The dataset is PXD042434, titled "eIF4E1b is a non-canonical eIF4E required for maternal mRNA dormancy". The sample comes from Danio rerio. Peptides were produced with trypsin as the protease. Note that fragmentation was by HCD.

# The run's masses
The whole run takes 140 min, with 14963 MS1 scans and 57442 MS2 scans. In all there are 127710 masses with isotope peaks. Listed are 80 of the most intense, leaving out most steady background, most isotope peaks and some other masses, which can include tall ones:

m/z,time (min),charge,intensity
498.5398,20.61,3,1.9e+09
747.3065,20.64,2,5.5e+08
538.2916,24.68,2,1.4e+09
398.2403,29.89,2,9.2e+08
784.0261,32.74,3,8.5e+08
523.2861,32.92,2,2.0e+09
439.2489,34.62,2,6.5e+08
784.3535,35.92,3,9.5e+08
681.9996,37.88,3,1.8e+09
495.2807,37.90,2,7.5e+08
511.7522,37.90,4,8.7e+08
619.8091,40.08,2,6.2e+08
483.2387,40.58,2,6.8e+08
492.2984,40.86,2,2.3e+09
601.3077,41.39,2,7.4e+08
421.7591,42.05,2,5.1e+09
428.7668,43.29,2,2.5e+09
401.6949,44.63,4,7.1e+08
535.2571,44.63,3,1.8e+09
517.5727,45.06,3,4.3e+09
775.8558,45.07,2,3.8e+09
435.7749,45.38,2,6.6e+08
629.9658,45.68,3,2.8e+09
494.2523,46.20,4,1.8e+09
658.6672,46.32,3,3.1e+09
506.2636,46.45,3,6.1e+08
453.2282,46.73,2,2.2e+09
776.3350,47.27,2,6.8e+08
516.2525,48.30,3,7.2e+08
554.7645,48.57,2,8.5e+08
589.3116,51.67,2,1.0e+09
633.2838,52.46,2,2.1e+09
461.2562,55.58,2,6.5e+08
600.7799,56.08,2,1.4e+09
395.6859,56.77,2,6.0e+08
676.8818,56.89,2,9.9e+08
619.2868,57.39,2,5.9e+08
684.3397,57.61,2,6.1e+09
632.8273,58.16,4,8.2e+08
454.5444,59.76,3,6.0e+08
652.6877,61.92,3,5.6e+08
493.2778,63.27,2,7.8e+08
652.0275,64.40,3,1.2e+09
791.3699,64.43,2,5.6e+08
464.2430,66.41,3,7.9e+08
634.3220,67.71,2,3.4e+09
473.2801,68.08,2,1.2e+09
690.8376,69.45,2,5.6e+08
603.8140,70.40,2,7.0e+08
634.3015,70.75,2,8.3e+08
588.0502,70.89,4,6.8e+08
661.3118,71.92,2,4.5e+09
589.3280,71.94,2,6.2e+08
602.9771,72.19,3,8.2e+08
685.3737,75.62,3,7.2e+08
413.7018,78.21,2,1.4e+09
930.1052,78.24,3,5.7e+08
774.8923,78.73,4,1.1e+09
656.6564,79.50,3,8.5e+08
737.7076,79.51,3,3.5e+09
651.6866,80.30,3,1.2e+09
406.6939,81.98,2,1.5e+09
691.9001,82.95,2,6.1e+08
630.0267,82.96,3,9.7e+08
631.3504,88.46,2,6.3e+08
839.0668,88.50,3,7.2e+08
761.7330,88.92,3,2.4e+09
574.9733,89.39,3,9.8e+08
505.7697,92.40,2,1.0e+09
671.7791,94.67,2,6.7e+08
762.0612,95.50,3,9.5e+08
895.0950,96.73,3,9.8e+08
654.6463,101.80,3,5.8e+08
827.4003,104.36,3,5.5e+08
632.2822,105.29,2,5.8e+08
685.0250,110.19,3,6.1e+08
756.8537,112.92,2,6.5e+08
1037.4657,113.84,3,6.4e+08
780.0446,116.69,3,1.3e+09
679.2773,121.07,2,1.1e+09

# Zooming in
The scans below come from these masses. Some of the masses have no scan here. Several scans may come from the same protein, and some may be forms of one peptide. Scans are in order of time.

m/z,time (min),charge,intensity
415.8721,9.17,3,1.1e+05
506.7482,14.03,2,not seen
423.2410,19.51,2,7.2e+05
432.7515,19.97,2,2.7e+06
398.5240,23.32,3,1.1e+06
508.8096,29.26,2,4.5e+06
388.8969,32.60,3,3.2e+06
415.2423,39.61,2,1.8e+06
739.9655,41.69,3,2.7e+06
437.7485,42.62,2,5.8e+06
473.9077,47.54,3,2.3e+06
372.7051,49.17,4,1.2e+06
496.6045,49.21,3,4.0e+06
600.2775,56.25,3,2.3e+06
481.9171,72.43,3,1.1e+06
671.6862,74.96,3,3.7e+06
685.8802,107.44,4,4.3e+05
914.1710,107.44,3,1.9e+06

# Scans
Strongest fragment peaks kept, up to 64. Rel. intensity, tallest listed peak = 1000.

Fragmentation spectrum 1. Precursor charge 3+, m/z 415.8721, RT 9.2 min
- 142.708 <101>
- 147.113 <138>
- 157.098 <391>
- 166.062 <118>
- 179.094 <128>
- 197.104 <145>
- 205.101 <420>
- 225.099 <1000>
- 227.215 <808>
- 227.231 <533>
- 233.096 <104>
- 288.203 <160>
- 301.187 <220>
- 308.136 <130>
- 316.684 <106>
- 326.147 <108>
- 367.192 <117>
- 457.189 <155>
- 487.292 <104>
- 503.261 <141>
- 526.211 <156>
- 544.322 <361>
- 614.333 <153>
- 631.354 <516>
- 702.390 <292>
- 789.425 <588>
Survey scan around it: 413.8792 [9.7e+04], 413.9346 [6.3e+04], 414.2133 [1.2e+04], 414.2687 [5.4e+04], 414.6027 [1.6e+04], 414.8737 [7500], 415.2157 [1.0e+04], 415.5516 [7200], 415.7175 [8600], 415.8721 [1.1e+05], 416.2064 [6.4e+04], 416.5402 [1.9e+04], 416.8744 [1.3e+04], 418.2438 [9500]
Peak labels: 147.11 -> y1; 301.19 -> y3; 544.32 -> y5; 631.35 -> y6; 702.39 -> y7; 789.43 -> y8; 225.10 -> b2; 326.15 -> b3; 457.19 -> b4; 308.14 -> b6++; 614.33 -> y6-NH3; 526.21 -> b5-H2O; 197.10 -> a2; 205.10 -> TM-CO internal; 233.10 -> TM internal
Assignment: SHTMSASSRPGK
P(correct): 0.99
Close rivals: none found
Protein: Lipase maturation factor (lmf2b, F1Q4Q4)

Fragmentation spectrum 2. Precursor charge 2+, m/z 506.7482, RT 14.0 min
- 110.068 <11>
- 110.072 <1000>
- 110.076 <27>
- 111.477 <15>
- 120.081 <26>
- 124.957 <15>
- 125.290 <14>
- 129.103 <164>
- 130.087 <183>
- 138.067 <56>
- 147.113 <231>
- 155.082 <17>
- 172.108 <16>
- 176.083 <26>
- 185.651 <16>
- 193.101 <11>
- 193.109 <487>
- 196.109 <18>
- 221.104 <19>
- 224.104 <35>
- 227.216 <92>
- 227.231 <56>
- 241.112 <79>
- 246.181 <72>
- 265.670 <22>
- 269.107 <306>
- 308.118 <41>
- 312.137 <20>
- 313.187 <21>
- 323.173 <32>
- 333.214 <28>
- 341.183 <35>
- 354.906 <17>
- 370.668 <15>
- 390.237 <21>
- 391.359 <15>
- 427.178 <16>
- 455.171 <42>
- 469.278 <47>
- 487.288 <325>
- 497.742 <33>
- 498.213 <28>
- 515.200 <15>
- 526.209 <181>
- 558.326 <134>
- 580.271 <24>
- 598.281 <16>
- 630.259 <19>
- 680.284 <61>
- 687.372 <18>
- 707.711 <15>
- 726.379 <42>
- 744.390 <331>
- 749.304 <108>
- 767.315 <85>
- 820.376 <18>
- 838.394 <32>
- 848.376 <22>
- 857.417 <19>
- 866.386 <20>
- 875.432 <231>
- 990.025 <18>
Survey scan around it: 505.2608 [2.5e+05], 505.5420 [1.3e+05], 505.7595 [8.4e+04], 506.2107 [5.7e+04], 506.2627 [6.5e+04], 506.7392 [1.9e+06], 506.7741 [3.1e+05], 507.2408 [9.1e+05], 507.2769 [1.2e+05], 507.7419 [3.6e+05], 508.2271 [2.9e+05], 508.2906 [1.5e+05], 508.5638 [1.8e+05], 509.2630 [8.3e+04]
Peak labels: 147.11 -> y1; 246.18 -> y2; 333.21 -> y3; 390.24 -> y4; 487.29 -> y5; 558.33 -> y6; 687.37 -> y7; 744.39 -> y8; 875.43 -> y9; 269.11 -> b2; 455.17 -> b4; 526.21 -> b5; 312.14 -> b6++; 680.28 -> b7; 767.32 -> b8; 866.39 -> b9; 129.10 -> y1-H2O; 130.09 -> y1-NH3; 469.28 -> y5-H2O; 726.38 -> y8-H2O; 857.42 -> y9-H2O; 308.12 -> b3-H2O; 749.30 -> b8-H2O; 848.38 -> b9-H2O; 241.11 -> a2; 427.18 -> a4; 498.21 -> a5; 838.39 -> a9; 497.74 -> precursor-H2O++; 155.08 -> PG internal; 341.18 -> PGSV internal; 110.07 -> Imm-H
Assignment: HMGEAPGSVK
P(correct): 0.99
Close rivals: none found
Protein: Junction plakoglobin a (jupa, Q9PVF7)

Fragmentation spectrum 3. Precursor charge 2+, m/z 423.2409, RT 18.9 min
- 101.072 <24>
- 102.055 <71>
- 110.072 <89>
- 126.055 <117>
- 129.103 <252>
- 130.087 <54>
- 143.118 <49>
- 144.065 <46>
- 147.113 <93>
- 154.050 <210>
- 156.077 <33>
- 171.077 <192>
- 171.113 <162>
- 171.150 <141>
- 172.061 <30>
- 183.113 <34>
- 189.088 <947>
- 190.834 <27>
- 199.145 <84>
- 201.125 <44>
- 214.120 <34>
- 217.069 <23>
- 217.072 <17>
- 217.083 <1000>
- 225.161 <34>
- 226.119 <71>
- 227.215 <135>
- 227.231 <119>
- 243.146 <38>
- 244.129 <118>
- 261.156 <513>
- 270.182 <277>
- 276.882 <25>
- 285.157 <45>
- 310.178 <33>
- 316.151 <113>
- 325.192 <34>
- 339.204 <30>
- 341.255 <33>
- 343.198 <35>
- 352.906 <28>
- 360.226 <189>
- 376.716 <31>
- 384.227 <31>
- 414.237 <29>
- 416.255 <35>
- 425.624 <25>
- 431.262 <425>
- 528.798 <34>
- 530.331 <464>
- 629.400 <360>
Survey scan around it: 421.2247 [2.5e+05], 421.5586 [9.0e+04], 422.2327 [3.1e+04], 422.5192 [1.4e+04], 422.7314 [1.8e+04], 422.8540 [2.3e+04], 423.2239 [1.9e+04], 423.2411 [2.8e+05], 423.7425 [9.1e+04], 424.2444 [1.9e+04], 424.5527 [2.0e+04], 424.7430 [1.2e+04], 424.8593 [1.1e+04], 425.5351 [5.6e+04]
Peak labels: 147.11 -> y1; 261.16 -> y2; 360.23 -> y3; 431.26 -> y4; 530.33 -> y5; 629.40 -> y6; 217.08 -> b2; 316.15 -> b3; 129.10 -> y1-H2O; 130.09 -> y1-NH3; 243.15 -> y2-H2O; 244.13 -> y2-NH3; 343.20 -> y3-NH3; 189.09 -> a2; 414.24 -> precursor-H2O++; 143.12 -> VA-CO internal; 171.11 -> VA internal; 171.15 -> VV-CO internal; 199.15 -> VV internal; 214.12 -> VN internal; 270.18 -> VVA internal; 285.16 -> AVN internal; 384.23 -> VAVN internal; 102.06 -> Imm-E
Assignment: SEVVAVNK
P(correct): 0.99
Close rivals: none found
Protein: protein-ribulosamine 3-kinase (fn3krp, A8KBX3)

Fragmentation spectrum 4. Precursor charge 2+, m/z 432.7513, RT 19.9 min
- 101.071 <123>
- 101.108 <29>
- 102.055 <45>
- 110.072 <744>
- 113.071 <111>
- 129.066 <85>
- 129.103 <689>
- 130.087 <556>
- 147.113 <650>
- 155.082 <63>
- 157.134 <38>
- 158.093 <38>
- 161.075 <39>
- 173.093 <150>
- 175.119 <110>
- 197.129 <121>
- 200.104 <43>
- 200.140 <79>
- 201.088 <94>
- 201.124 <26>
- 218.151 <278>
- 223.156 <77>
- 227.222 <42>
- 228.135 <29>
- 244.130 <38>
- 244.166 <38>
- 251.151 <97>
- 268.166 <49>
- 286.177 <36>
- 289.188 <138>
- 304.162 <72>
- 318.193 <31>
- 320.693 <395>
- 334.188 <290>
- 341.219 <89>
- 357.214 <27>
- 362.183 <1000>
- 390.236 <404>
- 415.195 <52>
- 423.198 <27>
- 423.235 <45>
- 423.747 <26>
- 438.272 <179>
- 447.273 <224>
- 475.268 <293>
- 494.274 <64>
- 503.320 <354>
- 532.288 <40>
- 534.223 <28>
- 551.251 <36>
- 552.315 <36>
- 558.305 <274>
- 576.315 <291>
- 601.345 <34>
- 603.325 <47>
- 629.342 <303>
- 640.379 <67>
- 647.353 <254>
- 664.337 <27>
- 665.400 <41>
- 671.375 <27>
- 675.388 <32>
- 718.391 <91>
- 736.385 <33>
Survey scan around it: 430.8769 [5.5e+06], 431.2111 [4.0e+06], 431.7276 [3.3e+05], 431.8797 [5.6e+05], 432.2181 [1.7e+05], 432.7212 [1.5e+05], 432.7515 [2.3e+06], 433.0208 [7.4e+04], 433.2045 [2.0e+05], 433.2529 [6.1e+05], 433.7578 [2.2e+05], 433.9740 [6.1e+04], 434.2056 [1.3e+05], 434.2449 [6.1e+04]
Peak labels: 147.11 -> y1; 438.27 -> y3; 552.32 -> y4; 665.40 -> y5; 200.10 -> b2; 718.39 -> b6; 129.10 -> y1-H2O; 130.09 -> y1-NH3; 101.07 -> a1; 423.75 -> precursor-H2O++; 101.11 -> Imm-K
Assignment: QAINKYK
P(correct): 0.50
Close rivals: none found
Protein: Laminin alpha 4 (lama4, Q2TJF5), if the peptide is right

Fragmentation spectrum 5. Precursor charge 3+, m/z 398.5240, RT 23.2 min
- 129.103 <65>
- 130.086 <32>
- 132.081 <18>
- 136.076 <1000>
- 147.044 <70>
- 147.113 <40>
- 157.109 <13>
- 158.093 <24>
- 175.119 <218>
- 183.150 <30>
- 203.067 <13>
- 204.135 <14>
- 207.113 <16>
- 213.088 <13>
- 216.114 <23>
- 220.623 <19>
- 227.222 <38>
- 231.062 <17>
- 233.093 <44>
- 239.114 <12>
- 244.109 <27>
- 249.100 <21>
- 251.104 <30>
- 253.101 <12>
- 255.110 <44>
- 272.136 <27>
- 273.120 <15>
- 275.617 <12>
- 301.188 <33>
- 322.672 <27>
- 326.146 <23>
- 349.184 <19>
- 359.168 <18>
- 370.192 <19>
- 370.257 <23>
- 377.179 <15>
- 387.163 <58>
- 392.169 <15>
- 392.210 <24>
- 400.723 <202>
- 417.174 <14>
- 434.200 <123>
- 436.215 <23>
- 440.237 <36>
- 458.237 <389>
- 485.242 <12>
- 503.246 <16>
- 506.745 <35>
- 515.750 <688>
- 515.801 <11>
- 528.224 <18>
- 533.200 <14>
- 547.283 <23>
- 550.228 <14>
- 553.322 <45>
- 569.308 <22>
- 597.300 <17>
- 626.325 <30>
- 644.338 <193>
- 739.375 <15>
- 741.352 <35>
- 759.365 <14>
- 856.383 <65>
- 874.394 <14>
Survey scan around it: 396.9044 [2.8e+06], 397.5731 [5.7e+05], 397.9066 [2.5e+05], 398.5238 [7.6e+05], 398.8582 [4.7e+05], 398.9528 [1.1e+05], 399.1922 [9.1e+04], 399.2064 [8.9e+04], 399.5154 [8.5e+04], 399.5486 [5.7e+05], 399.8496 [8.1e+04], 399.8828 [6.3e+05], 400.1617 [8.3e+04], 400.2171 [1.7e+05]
Peak labels: 175.12 -> y1; 377.18 -> y3; 434.20 -> y4; 547.28 -> y5; 644.34 -> y6; 322.67 -> y6++; 400.72 -> y7++; 458.24 -> y8++; 515.75 -> y9++; 550.23 -> b4; 275.62 -> b4++; 157.11 -> y1-H2O; 158.09 -> y1-NH3; 272.14 -> y2-H2O; 273.12 -> y2-NH3; 359.17 -> y3-H2O; 417.17 -> y4-NH3; 626.33 -> y6-H2O; 392.21 -> y7-NH3++; 506.75 -> y9-H2O++; 533.20 -> b4-NH3; 251.10 -> a2; 203.07 -> SD internal; 231.06 -> DD internal; 387.16 -> DDR internal; 136.08 -> Imm-Y
Assignment: YDDRPIGSDR
P(correct): 0.99
Close rivals: none found
Protein: U1 small nuclear ribonucleoprotein 70 kDa (snrnp70, Q6DRE8)

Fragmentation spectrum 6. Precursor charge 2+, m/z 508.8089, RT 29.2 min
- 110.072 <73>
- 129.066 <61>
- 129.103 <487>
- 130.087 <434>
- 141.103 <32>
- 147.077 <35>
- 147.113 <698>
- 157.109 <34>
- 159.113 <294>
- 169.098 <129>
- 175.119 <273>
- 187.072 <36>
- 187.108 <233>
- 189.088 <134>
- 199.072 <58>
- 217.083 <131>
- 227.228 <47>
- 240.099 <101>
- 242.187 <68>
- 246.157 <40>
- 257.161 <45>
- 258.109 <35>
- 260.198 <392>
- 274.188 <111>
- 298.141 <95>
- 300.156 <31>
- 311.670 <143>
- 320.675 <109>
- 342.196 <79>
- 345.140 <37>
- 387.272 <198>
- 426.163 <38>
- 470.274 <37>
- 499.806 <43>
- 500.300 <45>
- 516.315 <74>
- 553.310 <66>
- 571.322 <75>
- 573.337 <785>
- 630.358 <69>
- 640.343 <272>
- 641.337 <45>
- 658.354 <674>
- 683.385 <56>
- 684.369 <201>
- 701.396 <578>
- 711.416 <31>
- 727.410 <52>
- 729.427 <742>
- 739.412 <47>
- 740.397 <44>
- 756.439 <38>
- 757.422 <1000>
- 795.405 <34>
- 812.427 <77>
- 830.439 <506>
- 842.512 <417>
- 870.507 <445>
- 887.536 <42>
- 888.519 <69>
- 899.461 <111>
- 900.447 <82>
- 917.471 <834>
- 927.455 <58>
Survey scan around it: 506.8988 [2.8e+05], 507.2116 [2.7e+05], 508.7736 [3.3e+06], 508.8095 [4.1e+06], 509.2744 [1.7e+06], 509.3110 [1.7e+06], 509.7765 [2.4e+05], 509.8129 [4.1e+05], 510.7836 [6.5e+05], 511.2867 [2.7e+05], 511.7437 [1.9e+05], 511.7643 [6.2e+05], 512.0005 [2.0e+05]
Peak labels: 147.11 -> y1; 260.20 -> y2; 470.27 -> b4; 571.32 -> b5; 658.35 -> b6; 757.42 -> b7; 870.51 -> b8; 129.10 -> y1-H2O; 130.09 -> y1-NH3; 242.19 -> y2-H2O; 553.31 -> b5-H2O; 640.34 -> b6-H2O; 320.68 -> b6-H2O++; 739.41 -> b7-H2O; 740.40 -> b7-NH3; 630.36 -> a6; 729.43 -> a7; 842.51 -> a8; 499.81 -> precursor-H2O++; 500.30 -> precursor-NH3++
Assignment: RELATSVLK
P(correct): 0.99
Close rivals: none found
Protein: protein-ribulosamine 3-kinase (fn3krp, A8KBX3)
Probably mixed in: VSEQGELVR, 2+, precursor 508.77. Ions: 175.12 -> y1; 187.11 -> b2; 274.19 -> y2; 387.27 -> y3; 516.32 -> y4; 573.34 -> y5; 701.40 -> y6; 830.44 -> y7; 917.47 -> y8

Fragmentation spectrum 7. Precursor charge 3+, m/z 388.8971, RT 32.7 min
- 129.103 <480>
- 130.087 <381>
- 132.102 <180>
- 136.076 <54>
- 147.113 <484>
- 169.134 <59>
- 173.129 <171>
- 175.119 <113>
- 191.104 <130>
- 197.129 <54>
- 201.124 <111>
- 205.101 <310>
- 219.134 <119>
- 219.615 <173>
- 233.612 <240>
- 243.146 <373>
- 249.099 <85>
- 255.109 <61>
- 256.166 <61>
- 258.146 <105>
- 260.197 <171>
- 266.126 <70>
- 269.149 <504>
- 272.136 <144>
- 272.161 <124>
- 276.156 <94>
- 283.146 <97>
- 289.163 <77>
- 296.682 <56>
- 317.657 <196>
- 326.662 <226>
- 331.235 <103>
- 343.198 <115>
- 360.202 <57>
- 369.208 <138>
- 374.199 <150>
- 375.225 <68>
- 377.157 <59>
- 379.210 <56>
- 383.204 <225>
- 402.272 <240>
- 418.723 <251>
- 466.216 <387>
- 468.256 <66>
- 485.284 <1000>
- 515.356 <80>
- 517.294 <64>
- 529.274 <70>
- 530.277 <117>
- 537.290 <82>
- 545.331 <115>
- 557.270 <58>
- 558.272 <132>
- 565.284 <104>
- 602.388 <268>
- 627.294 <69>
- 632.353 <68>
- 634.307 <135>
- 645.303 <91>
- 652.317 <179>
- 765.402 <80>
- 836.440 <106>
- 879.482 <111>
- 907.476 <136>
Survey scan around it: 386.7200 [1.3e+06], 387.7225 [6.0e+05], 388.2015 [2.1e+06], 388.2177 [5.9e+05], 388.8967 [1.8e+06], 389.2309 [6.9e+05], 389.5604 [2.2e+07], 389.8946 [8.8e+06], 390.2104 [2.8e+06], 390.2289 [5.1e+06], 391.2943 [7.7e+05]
Peak labels: 147.11 -> y1; 276.16 -> y2; 375.23 -> y3; 545.33 -> y5; 379.21 -> b3; 129.10 -> y1-H2O; 130.09 -> y1-NH3; 258.15 -> y2-H2O; 517.29 -> y9-H2O++
Assignment: LQHQLGLVEK
P(correct): 0.85
Close rivals: none found
Protein: protein-ribulosamine 3-kinase (fn3krp, A8KBX3)
Probably mixed in: DRHGVSLAALK, 3+, precursor 389.56. Ions: 260.20 -> y2; 272.14 -> b2; 331.24 -> y3; 402.27 -> y4; 466.22 -> b4; 515.36 -> y5; 565.28 -> b5; 602.39 -> y6; 652.32 -> b6; 765.40 -> b7; 836.44 -> b8; 907.48 -> b9

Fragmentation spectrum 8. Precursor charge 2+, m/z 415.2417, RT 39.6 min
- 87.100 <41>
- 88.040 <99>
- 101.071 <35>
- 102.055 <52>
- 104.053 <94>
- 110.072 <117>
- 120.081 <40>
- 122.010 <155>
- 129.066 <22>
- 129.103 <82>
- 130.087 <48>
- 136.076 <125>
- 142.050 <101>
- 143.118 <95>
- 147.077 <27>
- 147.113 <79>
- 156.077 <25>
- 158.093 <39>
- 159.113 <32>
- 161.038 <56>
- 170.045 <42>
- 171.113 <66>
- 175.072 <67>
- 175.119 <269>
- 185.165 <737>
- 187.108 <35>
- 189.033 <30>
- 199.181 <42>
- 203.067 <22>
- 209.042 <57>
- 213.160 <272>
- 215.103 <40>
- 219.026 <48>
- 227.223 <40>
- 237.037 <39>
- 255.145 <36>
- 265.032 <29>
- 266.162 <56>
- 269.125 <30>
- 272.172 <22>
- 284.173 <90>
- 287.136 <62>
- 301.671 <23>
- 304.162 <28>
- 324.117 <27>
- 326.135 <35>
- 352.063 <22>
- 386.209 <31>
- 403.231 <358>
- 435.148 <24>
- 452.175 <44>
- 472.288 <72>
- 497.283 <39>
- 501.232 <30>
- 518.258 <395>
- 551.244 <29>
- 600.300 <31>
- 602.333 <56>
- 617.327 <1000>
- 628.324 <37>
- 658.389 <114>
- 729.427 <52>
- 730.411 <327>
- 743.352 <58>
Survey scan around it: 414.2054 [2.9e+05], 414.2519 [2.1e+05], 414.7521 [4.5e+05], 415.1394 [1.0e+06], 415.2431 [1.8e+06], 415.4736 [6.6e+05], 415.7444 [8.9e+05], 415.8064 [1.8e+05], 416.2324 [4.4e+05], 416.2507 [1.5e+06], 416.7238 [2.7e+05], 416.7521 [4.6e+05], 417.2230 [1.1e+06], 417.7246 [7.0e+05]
Peak labels: 175.12 -> y1; 304.16 -> y2; 403.23 -> y3; 518.26 -> y4; 617.33 -> y5; 730.41 -> y6; 213.16 -> b2; 158.09 -> y1-NH3; 287.14 -> y2-NH3; 501.23 -> y4-NH3; 600.30 -> y5-NH3; 185.17 -> a2; 187.11 -> VD-CO internal; 215.10 -> VD internal; 88.04 -> Imm-D; 102.06 -> Imm-E
Assignment: VLVDVER
P(correct): 0.95
Close rivals: none found
Protein: U1 small nuclear ribonucleoprotein 70 kDa (snrnp70, Q6DRE8)

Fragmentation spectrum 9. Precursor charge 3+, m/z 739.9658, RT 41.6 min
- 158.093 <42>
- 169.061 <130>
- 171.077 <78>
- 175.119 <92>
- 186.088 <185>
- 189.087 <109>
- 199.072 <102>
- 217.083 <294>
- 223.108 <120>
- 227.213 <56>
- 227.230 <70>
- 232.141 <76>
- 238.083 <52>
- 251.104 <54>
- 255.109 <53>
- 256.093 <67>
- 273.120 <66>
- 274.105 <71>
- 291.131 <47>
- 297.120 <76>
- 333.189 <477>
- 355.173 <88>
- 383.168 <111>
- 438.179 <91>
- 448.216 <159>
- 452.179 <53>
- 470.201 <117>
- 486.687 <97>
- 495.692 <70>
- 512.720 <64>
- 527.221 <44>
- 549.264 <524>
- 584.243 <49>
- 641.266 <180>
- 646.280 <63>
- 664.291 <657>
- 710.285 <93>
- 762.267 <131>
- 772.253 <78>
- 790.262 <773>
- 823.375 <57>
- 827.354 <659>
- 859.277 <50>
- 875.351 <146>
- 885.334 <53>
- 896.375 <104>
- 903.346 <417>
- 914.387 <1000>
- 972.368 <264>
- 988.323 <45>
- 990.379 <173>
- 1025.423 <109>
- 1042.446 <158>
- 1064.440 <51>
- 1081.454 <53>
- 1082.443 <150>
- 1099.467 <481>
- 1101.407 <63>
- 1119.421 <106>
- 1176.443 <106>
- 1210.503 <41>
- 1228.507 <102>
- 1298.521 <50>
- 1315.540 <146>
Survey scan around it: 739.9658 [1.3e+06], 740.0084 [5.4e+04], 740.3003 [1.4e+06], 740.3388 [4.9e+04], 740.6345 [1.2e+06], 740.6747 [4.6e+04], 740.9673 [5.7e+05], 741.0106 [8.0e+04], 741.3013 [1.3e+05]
Peak labels: 175.12 -> y1; 232.14 -> y2; 333.19 -> y3; 448.22 -> y4; 549.26 -> y5; 664.29 -> y6; 827.35 -> y7; 914.39 -> y8; 1042.45 -> y9; 1099.47 -> y10; 1228.51 -> y11; 1315.54 -> y12; 189.09 -> b2; 383.17 -> b4; 470.20 -> b5; 527.22 -> b6; 584.24 -> b7; 641.27 -> b8; 790.26 -> b9; 903.35 -> b10; 452.18 -> b10++; 990.38 -> b11; 495.69 -> b11++; 1119.42 -> b12; 1176.44 -> b13; 158.09 -> y1-NH3; 646.28 -> y6-H2O; 896.38 -> y8-H2O; 1025.42 -> y9-NH3; 512.72 -> y9-H2O++; 1081.45 -> y10-H2O; 1082.44 -> y10-NH3; 1210.50 -> y11-H2O; 1298.52 -> y12-NH3; 171.08 -> b2-H2O; 255.11 -> b6-H2O++; 772.25 -> b9-H2O; 885.33 -> b10-H2O; 972.37 -> b11-H2O; 486.69 -> b11-H2O++; 1101.41 -> b12-H2O; 355.17 -> a4; 762.27 -> a9; 875.35 -> a10; 186.09 -> GQ internal; 199.07 -> SE-H2O internal; 217.08 -> SE internal; 223.11 -> SY-CO internal; 251.10 -> SY internal; 256.09 -> SEG-H2O internal; 273.12 -> GQS internal; 274.11 -> SEG internal
Assignment: STGHSGGGC[+45.9877]ISEGQSYDTDTGR
P(correct): 0.90
Close rivals: none found
Protein: protein-ribulosamine 3-kinase (fn3krp, A8KBX3)

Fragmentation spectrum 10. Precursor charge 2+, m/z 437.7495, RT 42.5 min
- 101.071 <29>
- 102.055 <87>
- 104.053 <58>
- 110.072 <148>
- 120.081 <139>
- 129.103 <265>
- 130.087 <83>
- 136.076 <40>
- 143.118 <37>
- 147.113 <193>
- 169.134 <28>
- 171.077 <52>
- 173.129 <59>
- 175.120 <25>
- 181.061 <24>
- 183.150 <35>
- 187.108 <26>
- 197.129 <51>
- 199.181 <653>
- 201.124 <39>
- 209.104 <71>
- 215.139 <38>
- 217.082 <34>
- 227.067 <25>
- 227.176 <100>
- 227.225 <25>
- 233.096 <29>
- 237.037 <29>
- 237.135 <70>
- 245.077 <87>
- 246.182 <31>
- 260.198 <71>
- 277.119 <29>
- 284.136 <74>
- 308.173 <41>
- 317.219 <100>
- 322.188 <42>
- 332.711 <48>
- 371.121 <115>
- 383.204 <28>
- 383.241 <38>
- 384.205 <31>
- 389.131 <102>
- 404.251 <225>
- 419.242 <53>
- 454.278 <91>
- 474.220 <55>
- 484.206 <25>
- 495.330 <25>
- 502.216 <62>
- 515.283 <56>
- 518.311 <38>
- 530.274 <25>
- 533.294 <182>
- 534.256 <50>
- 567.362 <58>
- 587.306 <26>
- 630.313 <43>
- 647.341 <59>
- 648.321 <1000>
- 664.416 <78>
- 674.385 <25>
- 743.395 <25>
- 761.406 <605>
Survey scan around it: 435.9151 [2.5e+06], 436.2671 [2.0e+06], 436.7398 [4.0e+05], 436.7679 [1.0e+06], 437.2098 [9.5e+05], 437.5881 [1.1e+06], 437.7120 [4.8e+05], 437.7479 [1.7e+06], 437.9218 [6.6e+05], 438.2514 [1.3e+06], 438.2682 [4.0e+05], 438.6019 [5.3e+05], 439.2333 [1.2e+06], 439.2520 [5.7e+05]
Peak labels: 147.11 -> y1; 260.20 -> y2; 317.22 -> y3; 404.25 -> y4; 533.29 -> y5; 648.32 -> y6; 761.41 -> y7; 227.18 -> b2; 129.10 -> y1-H2O; 130.09 -> y1-NH3; 515.28 -> y5-H2O; 630.31 -> y6-H2O; 743.40 -> y7-H2O; 199.18 -> a2; 217.08 -> ES internal; 227.07 -> DE-H2O internal; 245.08 -> DE internal; 389.13 -> DESG internal; 102.06 -> Imm-E
Assignment: LLDESGLK
P(correct): 0.99
Close rivals: none found
Protein: Lipase maturation factor (lmf2b, F1Q4Q4)
Probably mixed in: KFEELPIAHVK, 3+, precursor 437.59. Ions: 246.18 -> y2; 383.24 -> y3; 454.28 -> y4; 534.26 -> b4; 567.36 -> y5; 647.34 -> b5; 664.42 -> y6

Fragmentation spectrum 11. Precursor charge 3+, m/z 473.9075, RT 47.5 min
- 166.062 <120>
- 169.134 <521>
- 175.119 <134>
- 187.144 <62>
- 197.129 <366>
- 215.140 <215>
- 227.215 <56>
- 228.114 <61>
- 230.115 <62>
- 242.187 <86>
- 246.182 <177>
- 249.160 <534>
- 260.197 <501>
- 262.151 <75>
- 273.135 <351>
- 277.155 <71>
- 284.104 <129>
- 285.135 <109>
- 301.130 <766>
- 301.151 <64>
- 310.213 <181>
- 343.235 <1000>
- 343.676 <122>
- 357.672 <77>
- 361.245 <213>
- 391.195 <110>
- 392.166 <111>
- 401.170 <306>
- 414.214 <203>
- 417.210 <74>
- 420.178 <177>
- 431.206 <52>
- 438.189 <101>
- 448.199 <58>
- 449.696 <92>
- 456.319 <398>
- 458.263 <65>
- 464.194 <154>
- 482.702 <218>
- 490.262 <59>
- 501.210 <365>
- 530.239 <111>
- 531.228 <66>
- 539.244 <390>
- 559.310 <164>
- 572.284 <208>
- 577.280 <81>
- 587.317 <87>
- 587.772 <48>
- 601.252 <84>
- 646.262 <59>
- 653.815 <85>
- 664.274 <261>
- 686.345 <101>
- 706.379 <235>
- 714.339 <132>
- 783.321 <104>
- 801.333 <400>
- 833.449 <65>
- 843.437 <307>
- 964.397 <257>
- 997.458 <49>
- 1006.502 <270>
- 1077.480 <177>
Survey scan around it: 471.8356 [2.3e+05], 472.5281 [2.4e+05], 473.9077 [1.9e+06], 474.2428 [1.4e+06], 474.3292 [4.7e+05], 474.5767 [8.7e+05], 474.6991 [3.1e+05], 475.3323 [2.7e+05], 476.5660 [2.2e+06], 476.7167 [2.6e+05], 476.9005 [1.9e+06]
Peak labels: 246.18 -> y2; 343.24 -> y3; 458.26 -> y4; 559.31 -> y5; 706.38 -> y6; 843.44 -> y7; 1006.50 -> y8; 572.28 -> y9++; 653.82 -> y10++; 277.16 -> b2; 414.21 -> b3; 577.28 -> b4; 714.34 -> b5; 357.67 -> b5++; 431.21 -> b6++; 1077.48 -> b8; 539.24 -> b8++; 587.77 -> b9++; 530.24 -> b8-H2O++; 249.16 -> a2; 686.35 -> a5; 438.19 -> HYH internal; 448.20 -> YHF internal; 464.19 -> YHY internal; 501.21 -> HFTD internal; 601.25 -> YHYH internal
Assignment: LYHYHFTDPVK
P(correct): 0.99
Close rivals: none found
Protein: Lipase maturation factor (lmf2b, F1Q4Q4)

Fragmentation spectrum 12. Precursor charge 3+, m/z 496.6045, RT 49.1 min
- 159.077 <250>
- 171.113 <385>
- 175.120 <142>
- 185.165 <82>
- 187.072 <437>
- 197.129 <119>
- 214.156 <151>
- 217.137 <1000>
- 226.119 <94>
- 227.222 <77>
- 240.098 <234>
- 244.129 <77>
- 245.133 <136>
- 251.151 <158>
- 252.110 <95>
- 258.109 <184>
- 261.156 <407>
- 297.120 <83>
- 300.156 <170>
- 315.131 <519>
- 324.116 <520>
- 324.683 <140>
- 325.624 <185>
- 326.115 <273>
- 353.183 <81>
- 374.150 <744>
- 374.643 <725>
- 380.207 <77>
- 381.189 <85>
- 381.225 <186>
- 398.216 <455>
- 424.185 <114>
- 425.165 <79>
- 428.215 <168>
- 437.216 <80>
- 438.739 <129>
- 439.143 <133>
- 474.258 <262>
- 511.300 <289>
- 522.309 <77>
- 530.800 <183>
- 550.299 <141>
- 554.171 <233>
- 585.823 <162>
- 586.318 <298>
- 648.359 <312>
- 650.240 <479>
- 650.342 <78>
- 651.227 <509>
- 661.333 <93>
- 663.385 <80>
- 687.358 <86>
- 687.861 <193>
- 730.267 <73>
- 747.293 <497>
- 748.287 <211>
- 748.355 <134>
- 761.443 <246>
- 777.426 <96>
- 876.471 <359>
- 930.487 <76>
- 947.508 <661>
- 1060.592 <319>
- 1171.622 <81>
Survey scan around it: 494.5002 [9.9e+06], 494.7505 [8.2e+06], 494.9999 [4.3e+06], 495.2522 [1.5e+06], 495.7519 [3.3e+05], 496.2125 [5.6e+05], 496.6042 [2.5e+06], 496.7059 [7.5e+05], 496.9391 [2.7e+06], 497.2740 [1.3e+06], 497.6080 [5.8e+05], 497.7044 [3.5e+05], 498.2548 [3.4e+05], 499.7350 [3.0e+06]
Peak labels: 261.16 -> y2; 398.22 -> y3; 511.30 -> y4; 648.36 -> y5; 324.68 -> y5++; 761.44 -> y6; 381.23 -> y6++; 876.47 -> y7; 438.74 -> y7++; 947.51 -> y8; 474.26 -> y8++; 1060.59 -> y9; 530.80 -> y9++; 687.86 -> y12++; 171.11 -> b2; 300.16 -> b3; 428.22 -> b4; 244.13 -> y2-NH3; 380.21 -> y3-H2O; 381.19 -> y3-NH3; 930.49 -> y8-NH3; 1171.62 -> y10-NH3; 585.82 -> y10-H2O++; 586.32 -> y10-NH3++; 650.34 -> y11-H2O++; 297.12 -> GEQ-H2O internal; 315.13 -> GEQ internal; 437.22 -> ADLH internal
Assignment: LGEQLADLHLHNK
P(correct): 0.99
Close rivals: none found
Protein: protein-ribulosamine 3-kinase (fn3krp, A8KBX3)

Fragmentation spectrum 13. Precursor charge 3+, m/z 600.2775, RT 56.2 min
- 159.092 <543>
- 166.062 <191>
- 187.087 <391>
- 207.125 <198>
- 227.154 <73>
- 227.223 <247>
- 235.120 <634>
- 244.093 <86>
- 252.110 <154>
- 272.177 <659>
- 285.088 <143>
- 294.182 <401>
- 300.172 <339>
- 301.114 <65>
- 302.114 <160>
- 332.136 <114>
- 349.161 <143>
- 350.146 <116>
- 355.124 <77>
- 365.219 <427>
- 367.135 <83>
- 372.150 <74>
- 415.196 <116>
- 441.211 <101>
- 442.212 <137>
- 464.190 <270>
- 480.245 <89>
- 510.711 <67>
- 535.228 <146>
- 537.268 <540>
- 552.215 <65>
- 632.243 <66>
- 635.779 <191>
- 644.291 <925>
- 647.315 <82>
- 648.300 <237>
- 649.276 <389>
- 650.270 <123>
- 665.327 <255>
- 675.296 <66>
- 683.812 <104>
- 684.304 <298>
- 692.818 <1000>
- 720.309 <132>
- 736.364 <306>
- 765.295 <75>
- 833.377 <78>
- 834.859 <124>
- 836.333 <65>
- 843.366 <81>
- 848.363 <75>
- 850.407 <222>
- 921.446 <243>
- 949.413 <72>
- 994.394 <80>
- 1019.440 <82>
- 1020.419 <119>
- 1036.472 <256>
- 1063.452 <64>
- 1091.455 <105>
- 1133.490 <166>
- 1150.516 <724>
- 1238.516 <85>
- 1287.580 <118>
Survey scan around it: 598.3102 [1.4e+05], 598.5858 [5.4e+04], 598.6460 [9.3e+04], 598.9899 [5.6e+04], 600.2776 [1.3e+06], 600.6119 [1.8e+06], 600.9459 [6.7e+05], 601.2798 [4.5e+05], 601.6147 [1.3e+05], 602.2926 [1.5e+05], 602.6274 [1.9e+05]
Peak labels: 294.18 -> y2; 365.22 -> y3; 480.25 -> y4; 537.27 -> y5; 665.33 -> y6; 736.36 -> y7; 850.41 -> y8; 921.45 -> y9; 1036.47 -> y10; 1150.52 -> y11; 1287.58 -> y12; 644.29 -> y12++; 692.82 -> y13++; 843.37 -> y15++; 300.17 -> b2; 415.20 -> b3; 949.41 -> b8; 647.32 -> y6-H2O; 648.30 -> y6-NH3; 833.38 -> y8-NH3; 1019.44 -> y10-NH3; 1133.49 -> y11-NH3; 635.78 -> y12-NH3++; 683.81 -> y13-H2O++; 684.30 -> y13-NH3++; 834.86 -> y15-NH3++; 272.18 -> a2; 207.13 -> PH-CO internal; 235.12 -> PH internal; 244.09 -> GDA internal; 252.11 -> HN internal; 301.11 -> NDA internal; 302.11 -> WD internal; 349.16 -> PHN internal; 350.15 -> DPH internal; 367.14 -> HND internal; 372.15 -> DANA internal; 464.19 -> DPHN internal; 535.23 -> PHNDA internal; 159.09 -> Imm-W
Assignment: LWDPHNDANAQGDAFK
P(correct): 0.99
Close rivals: none found
Protein: U1 small nuclear ribonucleoprotein 70 kDa (snrnp70, Q6DRE8)

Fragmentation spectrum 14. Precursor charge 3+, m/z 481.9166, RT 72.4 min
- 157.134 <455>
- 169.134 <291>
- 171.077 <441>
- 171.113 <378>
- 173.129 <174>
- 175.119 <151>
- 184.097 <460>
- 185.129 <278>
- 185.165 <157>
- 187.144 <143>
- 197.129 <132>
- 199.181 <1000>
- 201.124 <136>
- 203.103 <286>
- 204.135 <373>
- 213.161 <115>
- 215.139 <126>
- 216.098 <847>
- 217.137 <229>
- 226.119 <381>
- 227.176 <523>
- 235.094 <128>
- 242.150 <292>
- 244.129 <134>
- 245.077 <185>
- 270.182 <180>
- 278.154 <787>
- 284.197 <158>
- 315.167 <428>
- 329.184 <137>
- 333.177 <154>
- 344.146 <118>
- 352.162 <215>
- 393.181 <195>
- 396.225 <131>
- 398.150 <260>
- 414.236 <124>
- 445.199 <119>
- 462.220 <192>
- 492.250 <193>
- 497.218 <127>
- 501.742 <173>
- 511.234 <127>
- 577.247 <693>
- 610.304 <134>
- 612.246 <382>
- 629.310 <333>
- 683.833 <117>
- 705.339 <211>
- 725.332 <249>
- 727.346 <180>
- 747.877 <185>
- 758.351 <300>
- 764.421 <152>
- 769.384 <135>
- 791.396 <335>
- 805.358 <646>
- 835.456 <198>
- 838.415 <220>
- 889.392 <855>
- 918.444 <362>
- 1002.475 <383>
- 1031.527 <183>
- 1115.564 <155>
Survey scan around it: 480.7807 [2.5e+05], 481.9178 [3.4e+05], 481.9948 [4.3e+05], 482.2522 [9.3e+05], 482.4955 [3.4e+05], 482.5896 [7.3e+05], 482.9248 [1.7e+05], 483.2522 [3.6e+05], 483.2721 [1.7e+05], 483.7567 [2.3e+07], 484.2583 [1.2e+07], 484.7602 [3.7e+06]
Peak labels: 278.15 -> y2; 393.18 -> y3; 492.25 -> y4; 629.31 -> y5; 758.35 -> y6; 889.39 -> y7; 445.20 -> y7++; 1002.48 -> y8; 501.74 -> y8++; 1115.56 -> y9; 216.10 -> b3; 329.18 -> b4; 242.15 -> GAL internal; 352.16 -> HVD internal; 398.15 -> MEH internal; 497.22 -> MEHV internal; 511.23 -> IMEH internal
Assignment: SGALLIMEHVDMK
P(correct): 0.99
Close rivals: none found
Protein: protein-ribulosamine 3-kinase (fn3krp, A8KBX3)

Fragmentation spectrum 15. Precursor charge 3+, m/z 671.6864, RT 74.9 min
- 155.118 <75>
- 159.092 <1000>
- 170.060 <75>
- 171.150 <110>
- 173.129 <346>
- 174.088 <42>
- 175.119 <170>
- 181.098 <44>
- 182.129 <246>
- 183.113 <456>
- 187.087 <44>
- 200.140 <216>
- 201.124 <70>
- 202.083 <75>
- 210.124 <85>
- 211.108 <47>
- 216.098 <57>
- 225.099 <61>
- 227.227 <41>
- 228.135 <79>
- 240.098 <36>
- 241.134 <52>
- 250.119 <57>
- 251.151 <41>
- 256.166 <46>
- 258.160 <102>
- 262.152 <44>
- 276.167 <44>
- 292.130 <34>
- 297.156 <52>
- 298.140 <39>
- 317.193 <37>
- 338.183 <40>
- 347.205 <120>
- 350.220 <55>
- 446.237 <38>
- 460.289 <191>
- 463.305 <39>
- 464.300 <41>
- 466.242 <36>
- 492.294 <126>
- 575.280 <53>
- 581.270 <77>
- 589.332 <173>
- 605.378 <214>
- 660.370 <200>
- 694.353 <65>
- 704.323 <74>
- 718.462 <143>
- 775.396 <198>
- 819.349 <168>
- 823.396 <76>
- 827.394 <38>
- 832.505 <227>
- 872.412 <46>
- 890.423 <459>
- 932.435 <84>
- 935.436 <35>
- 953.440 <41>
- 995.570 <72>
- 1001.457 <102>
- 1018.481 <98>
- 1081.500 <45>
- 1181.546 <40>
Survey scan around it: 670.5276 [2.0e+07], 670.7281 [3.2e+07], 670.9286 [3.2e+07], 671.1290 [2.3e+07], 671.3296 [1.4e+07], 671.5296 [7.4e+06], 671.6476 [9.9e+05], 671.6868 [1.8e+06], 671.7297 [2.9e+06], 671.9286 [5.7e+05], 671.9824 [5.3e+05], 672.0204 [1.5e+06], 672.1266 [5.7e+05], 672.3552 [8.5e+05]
Peak labels: 175.12 -> y1; 276.17 -> y2; 347.21 -> y3; 460.29 -> y4; 589.33 -> y5; 660.37 -> y6; 775.40 -> y7; 890.42 -> y8; 1018.48 -> y9; 1181.55 -> y10; 256.17 -> b3; 492.29 -> b5; 605.38 -> b6; 718.46 -> b7; 832.51 -> b8; 995.57 -> b9; 872.41 -> y8-H2O; 1001.46 -> y9-NH3; 464.30 -> a5; 350.22 -> IVH internal; 463.31 -> IVHL internal
Assignment: AAIVHLINYQDDAELATR
P(correct): 0.99
Close rivals: none found
Protein: Junction plakoglobin a (jupa, Q9PVF7)

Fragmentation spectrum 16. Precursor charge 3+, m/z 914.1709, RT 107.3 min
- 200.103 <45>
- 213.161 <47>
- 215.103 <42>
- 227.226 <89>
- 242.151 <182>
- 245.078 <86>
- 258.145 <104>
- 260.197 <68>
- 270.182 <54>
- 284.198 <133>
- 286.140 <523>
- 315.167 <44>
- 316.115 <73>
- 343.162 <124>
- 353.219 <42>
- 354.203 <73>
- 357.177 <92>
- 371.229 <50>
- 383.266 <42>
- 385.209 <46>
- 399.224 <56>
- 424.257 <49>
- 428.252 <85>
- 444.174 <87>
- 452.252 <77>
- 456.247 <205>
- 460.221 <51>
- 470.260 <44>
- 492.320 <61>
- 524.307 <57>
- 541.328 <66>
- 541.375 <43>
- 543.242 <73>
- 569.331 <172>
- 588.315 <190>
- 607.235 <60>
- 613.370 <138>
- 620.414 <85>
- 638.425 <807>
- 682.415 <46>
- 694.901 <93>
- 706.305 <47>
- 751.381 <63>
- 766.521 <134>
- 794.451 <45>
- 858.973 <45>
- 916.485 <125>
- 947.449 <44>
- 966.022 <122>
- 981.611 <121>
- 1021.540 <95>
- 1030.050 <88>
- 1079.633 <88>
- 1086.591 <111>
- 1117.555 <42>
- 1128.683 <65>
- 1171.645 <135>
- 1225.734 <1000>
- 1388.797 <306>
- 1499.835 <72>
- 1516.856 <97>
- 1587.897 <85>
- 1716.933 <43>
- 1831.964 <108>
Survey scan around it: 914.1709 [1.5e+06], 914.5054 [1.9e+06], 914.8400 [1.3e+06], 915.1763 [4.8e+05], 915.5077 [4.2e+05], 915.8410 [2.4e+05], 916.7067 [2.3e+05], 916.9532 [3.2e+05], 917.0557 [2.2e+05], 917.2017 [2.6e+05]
Peak labels: 260.20 -> y2; 541.38 -> y5; 638.43 -> y6; 766.52 -> y7; 981.61 -> y9; 1128.68 -> y10; 1225.73 -> y11; 613.37 -> y11++; 1388.80 -> y12; 694.90 -> y12++; 1516.86 -> y13; 1587.90 -> y14; 794.45 -> y14++; 1716.93 -> y15; 858.97 -> y15++; 1831.96 -> y16; 916.49 -> y16++; 966.02 -> y17++; 1030.05 -> y18++; 1086.59 -> y19++; 1171.65 -> y21++; 286.14 -> b3; 399.22 -> b4; 456.25 -> b5; 569.33 -> b6; 682.42 -> b7; 1499.84 -> y13-NH3; 1021.54 -> y18-NH3++; 258.15 -> a3; 371.23 -> a4; 428.25 -> a5; 200.10 -> AQ internal; 213.16 -> VI internal; 215.10 -> DV internal; 242.15 -> LQ internal; 245.08 -> DE internal; 270.18 -> VIG internal; 284.20 -> IGL internal; 316.12 -> DEA internal; 343.16 -> QVD internal; 383.27 -> VIGL internal; 385.21 -> DVIG internal; 444.17 -> DEAQ internal; 460.22 -> AQYP internal; 492.32 -> PPALI internal; 588.32 -> PFSQK internal
Assignment: ADVIGLLQVDEAQYPFSQKPPALIK
P(correct): 0.99
Close rivals: none found
Protein: Lipase maturation factor (lmf2b, F1Q4Q4)

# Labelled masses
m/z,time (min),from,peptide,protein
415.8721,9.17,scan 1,SHTMSASSRPGK,lmf2b
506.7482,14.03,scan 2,HMGEAPGSVK,jupa
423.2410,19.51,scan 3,SEVVAVNK,fn3krp
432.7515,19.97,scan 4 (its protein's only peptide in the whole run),QAINKYK (only a guess),"lama4, if the peptide is right (rests on one peptide)"
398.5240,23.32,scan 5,YDDRPIGSDR,snrnp70
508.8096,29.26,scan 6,RELATSVLK,fn3krp
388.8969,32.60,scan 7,LQHQLGLVEK,fn3krp
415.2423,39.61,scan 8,VLVDVER,snrnp70
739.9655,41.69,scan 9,STGHSGGGC[+45.9877]ISEGQSYDTDTGR,fn3krp
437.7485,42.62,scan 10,LLDESGLK,lmf2b
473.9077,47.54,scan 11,LYHYHFTDPVK,lmf2b
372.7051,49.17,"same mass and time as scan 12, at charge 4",LGEQLADLHLHNK,fn3krp
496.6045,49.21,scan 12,LGEQLADLHLHNK,fn3krp
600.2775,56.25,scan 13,LWDPHNDANAQGDAFK,snrnp70
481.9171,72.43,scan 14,SGALLIMEHVDMK,fn3krp
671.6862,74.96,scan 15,AAIVHLINYQDDAELATR,jupa
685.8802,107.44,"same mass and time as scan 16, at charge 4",ADVIGLLQVDEAQYPFSQKPPALIK,lmf2b
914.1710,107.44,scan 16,ADVIGLLQVDEAQYPFSQKPPALIK,lmf2b

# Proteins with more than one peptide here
- Scans 1, 10, 11 and 16: 4 peptides of Lipase maturation factor (lmf2b, F1Q4Q4). These scans cover residues 528-552, 555-565, 596-603 and 684-695 of its 713 residues.
- Scans 2 and 15: 2 peptides of Junction plakoglobin a (jupa, Q9PVF7). These scans cover residues 4-13 and 114-131 of its 729 residues.
- Scans 3, 6, 7, 9, 12 and 14: 6 peptides of protein-ribulosamine 3-kinase (fn3krp, A8KBX3). These scans cover residues 7-37, 82-94, 103-115, 131-138 and 169-178 of its 305 residues.
- Scans 5, 8 and 13: 3 peptides of U1 small nuclear ribonucleoprotein 70 kDa (snrnp70, Q6DRE8). These scans cover residues 88-103, 174-180 and 219-228 of its 495 residues.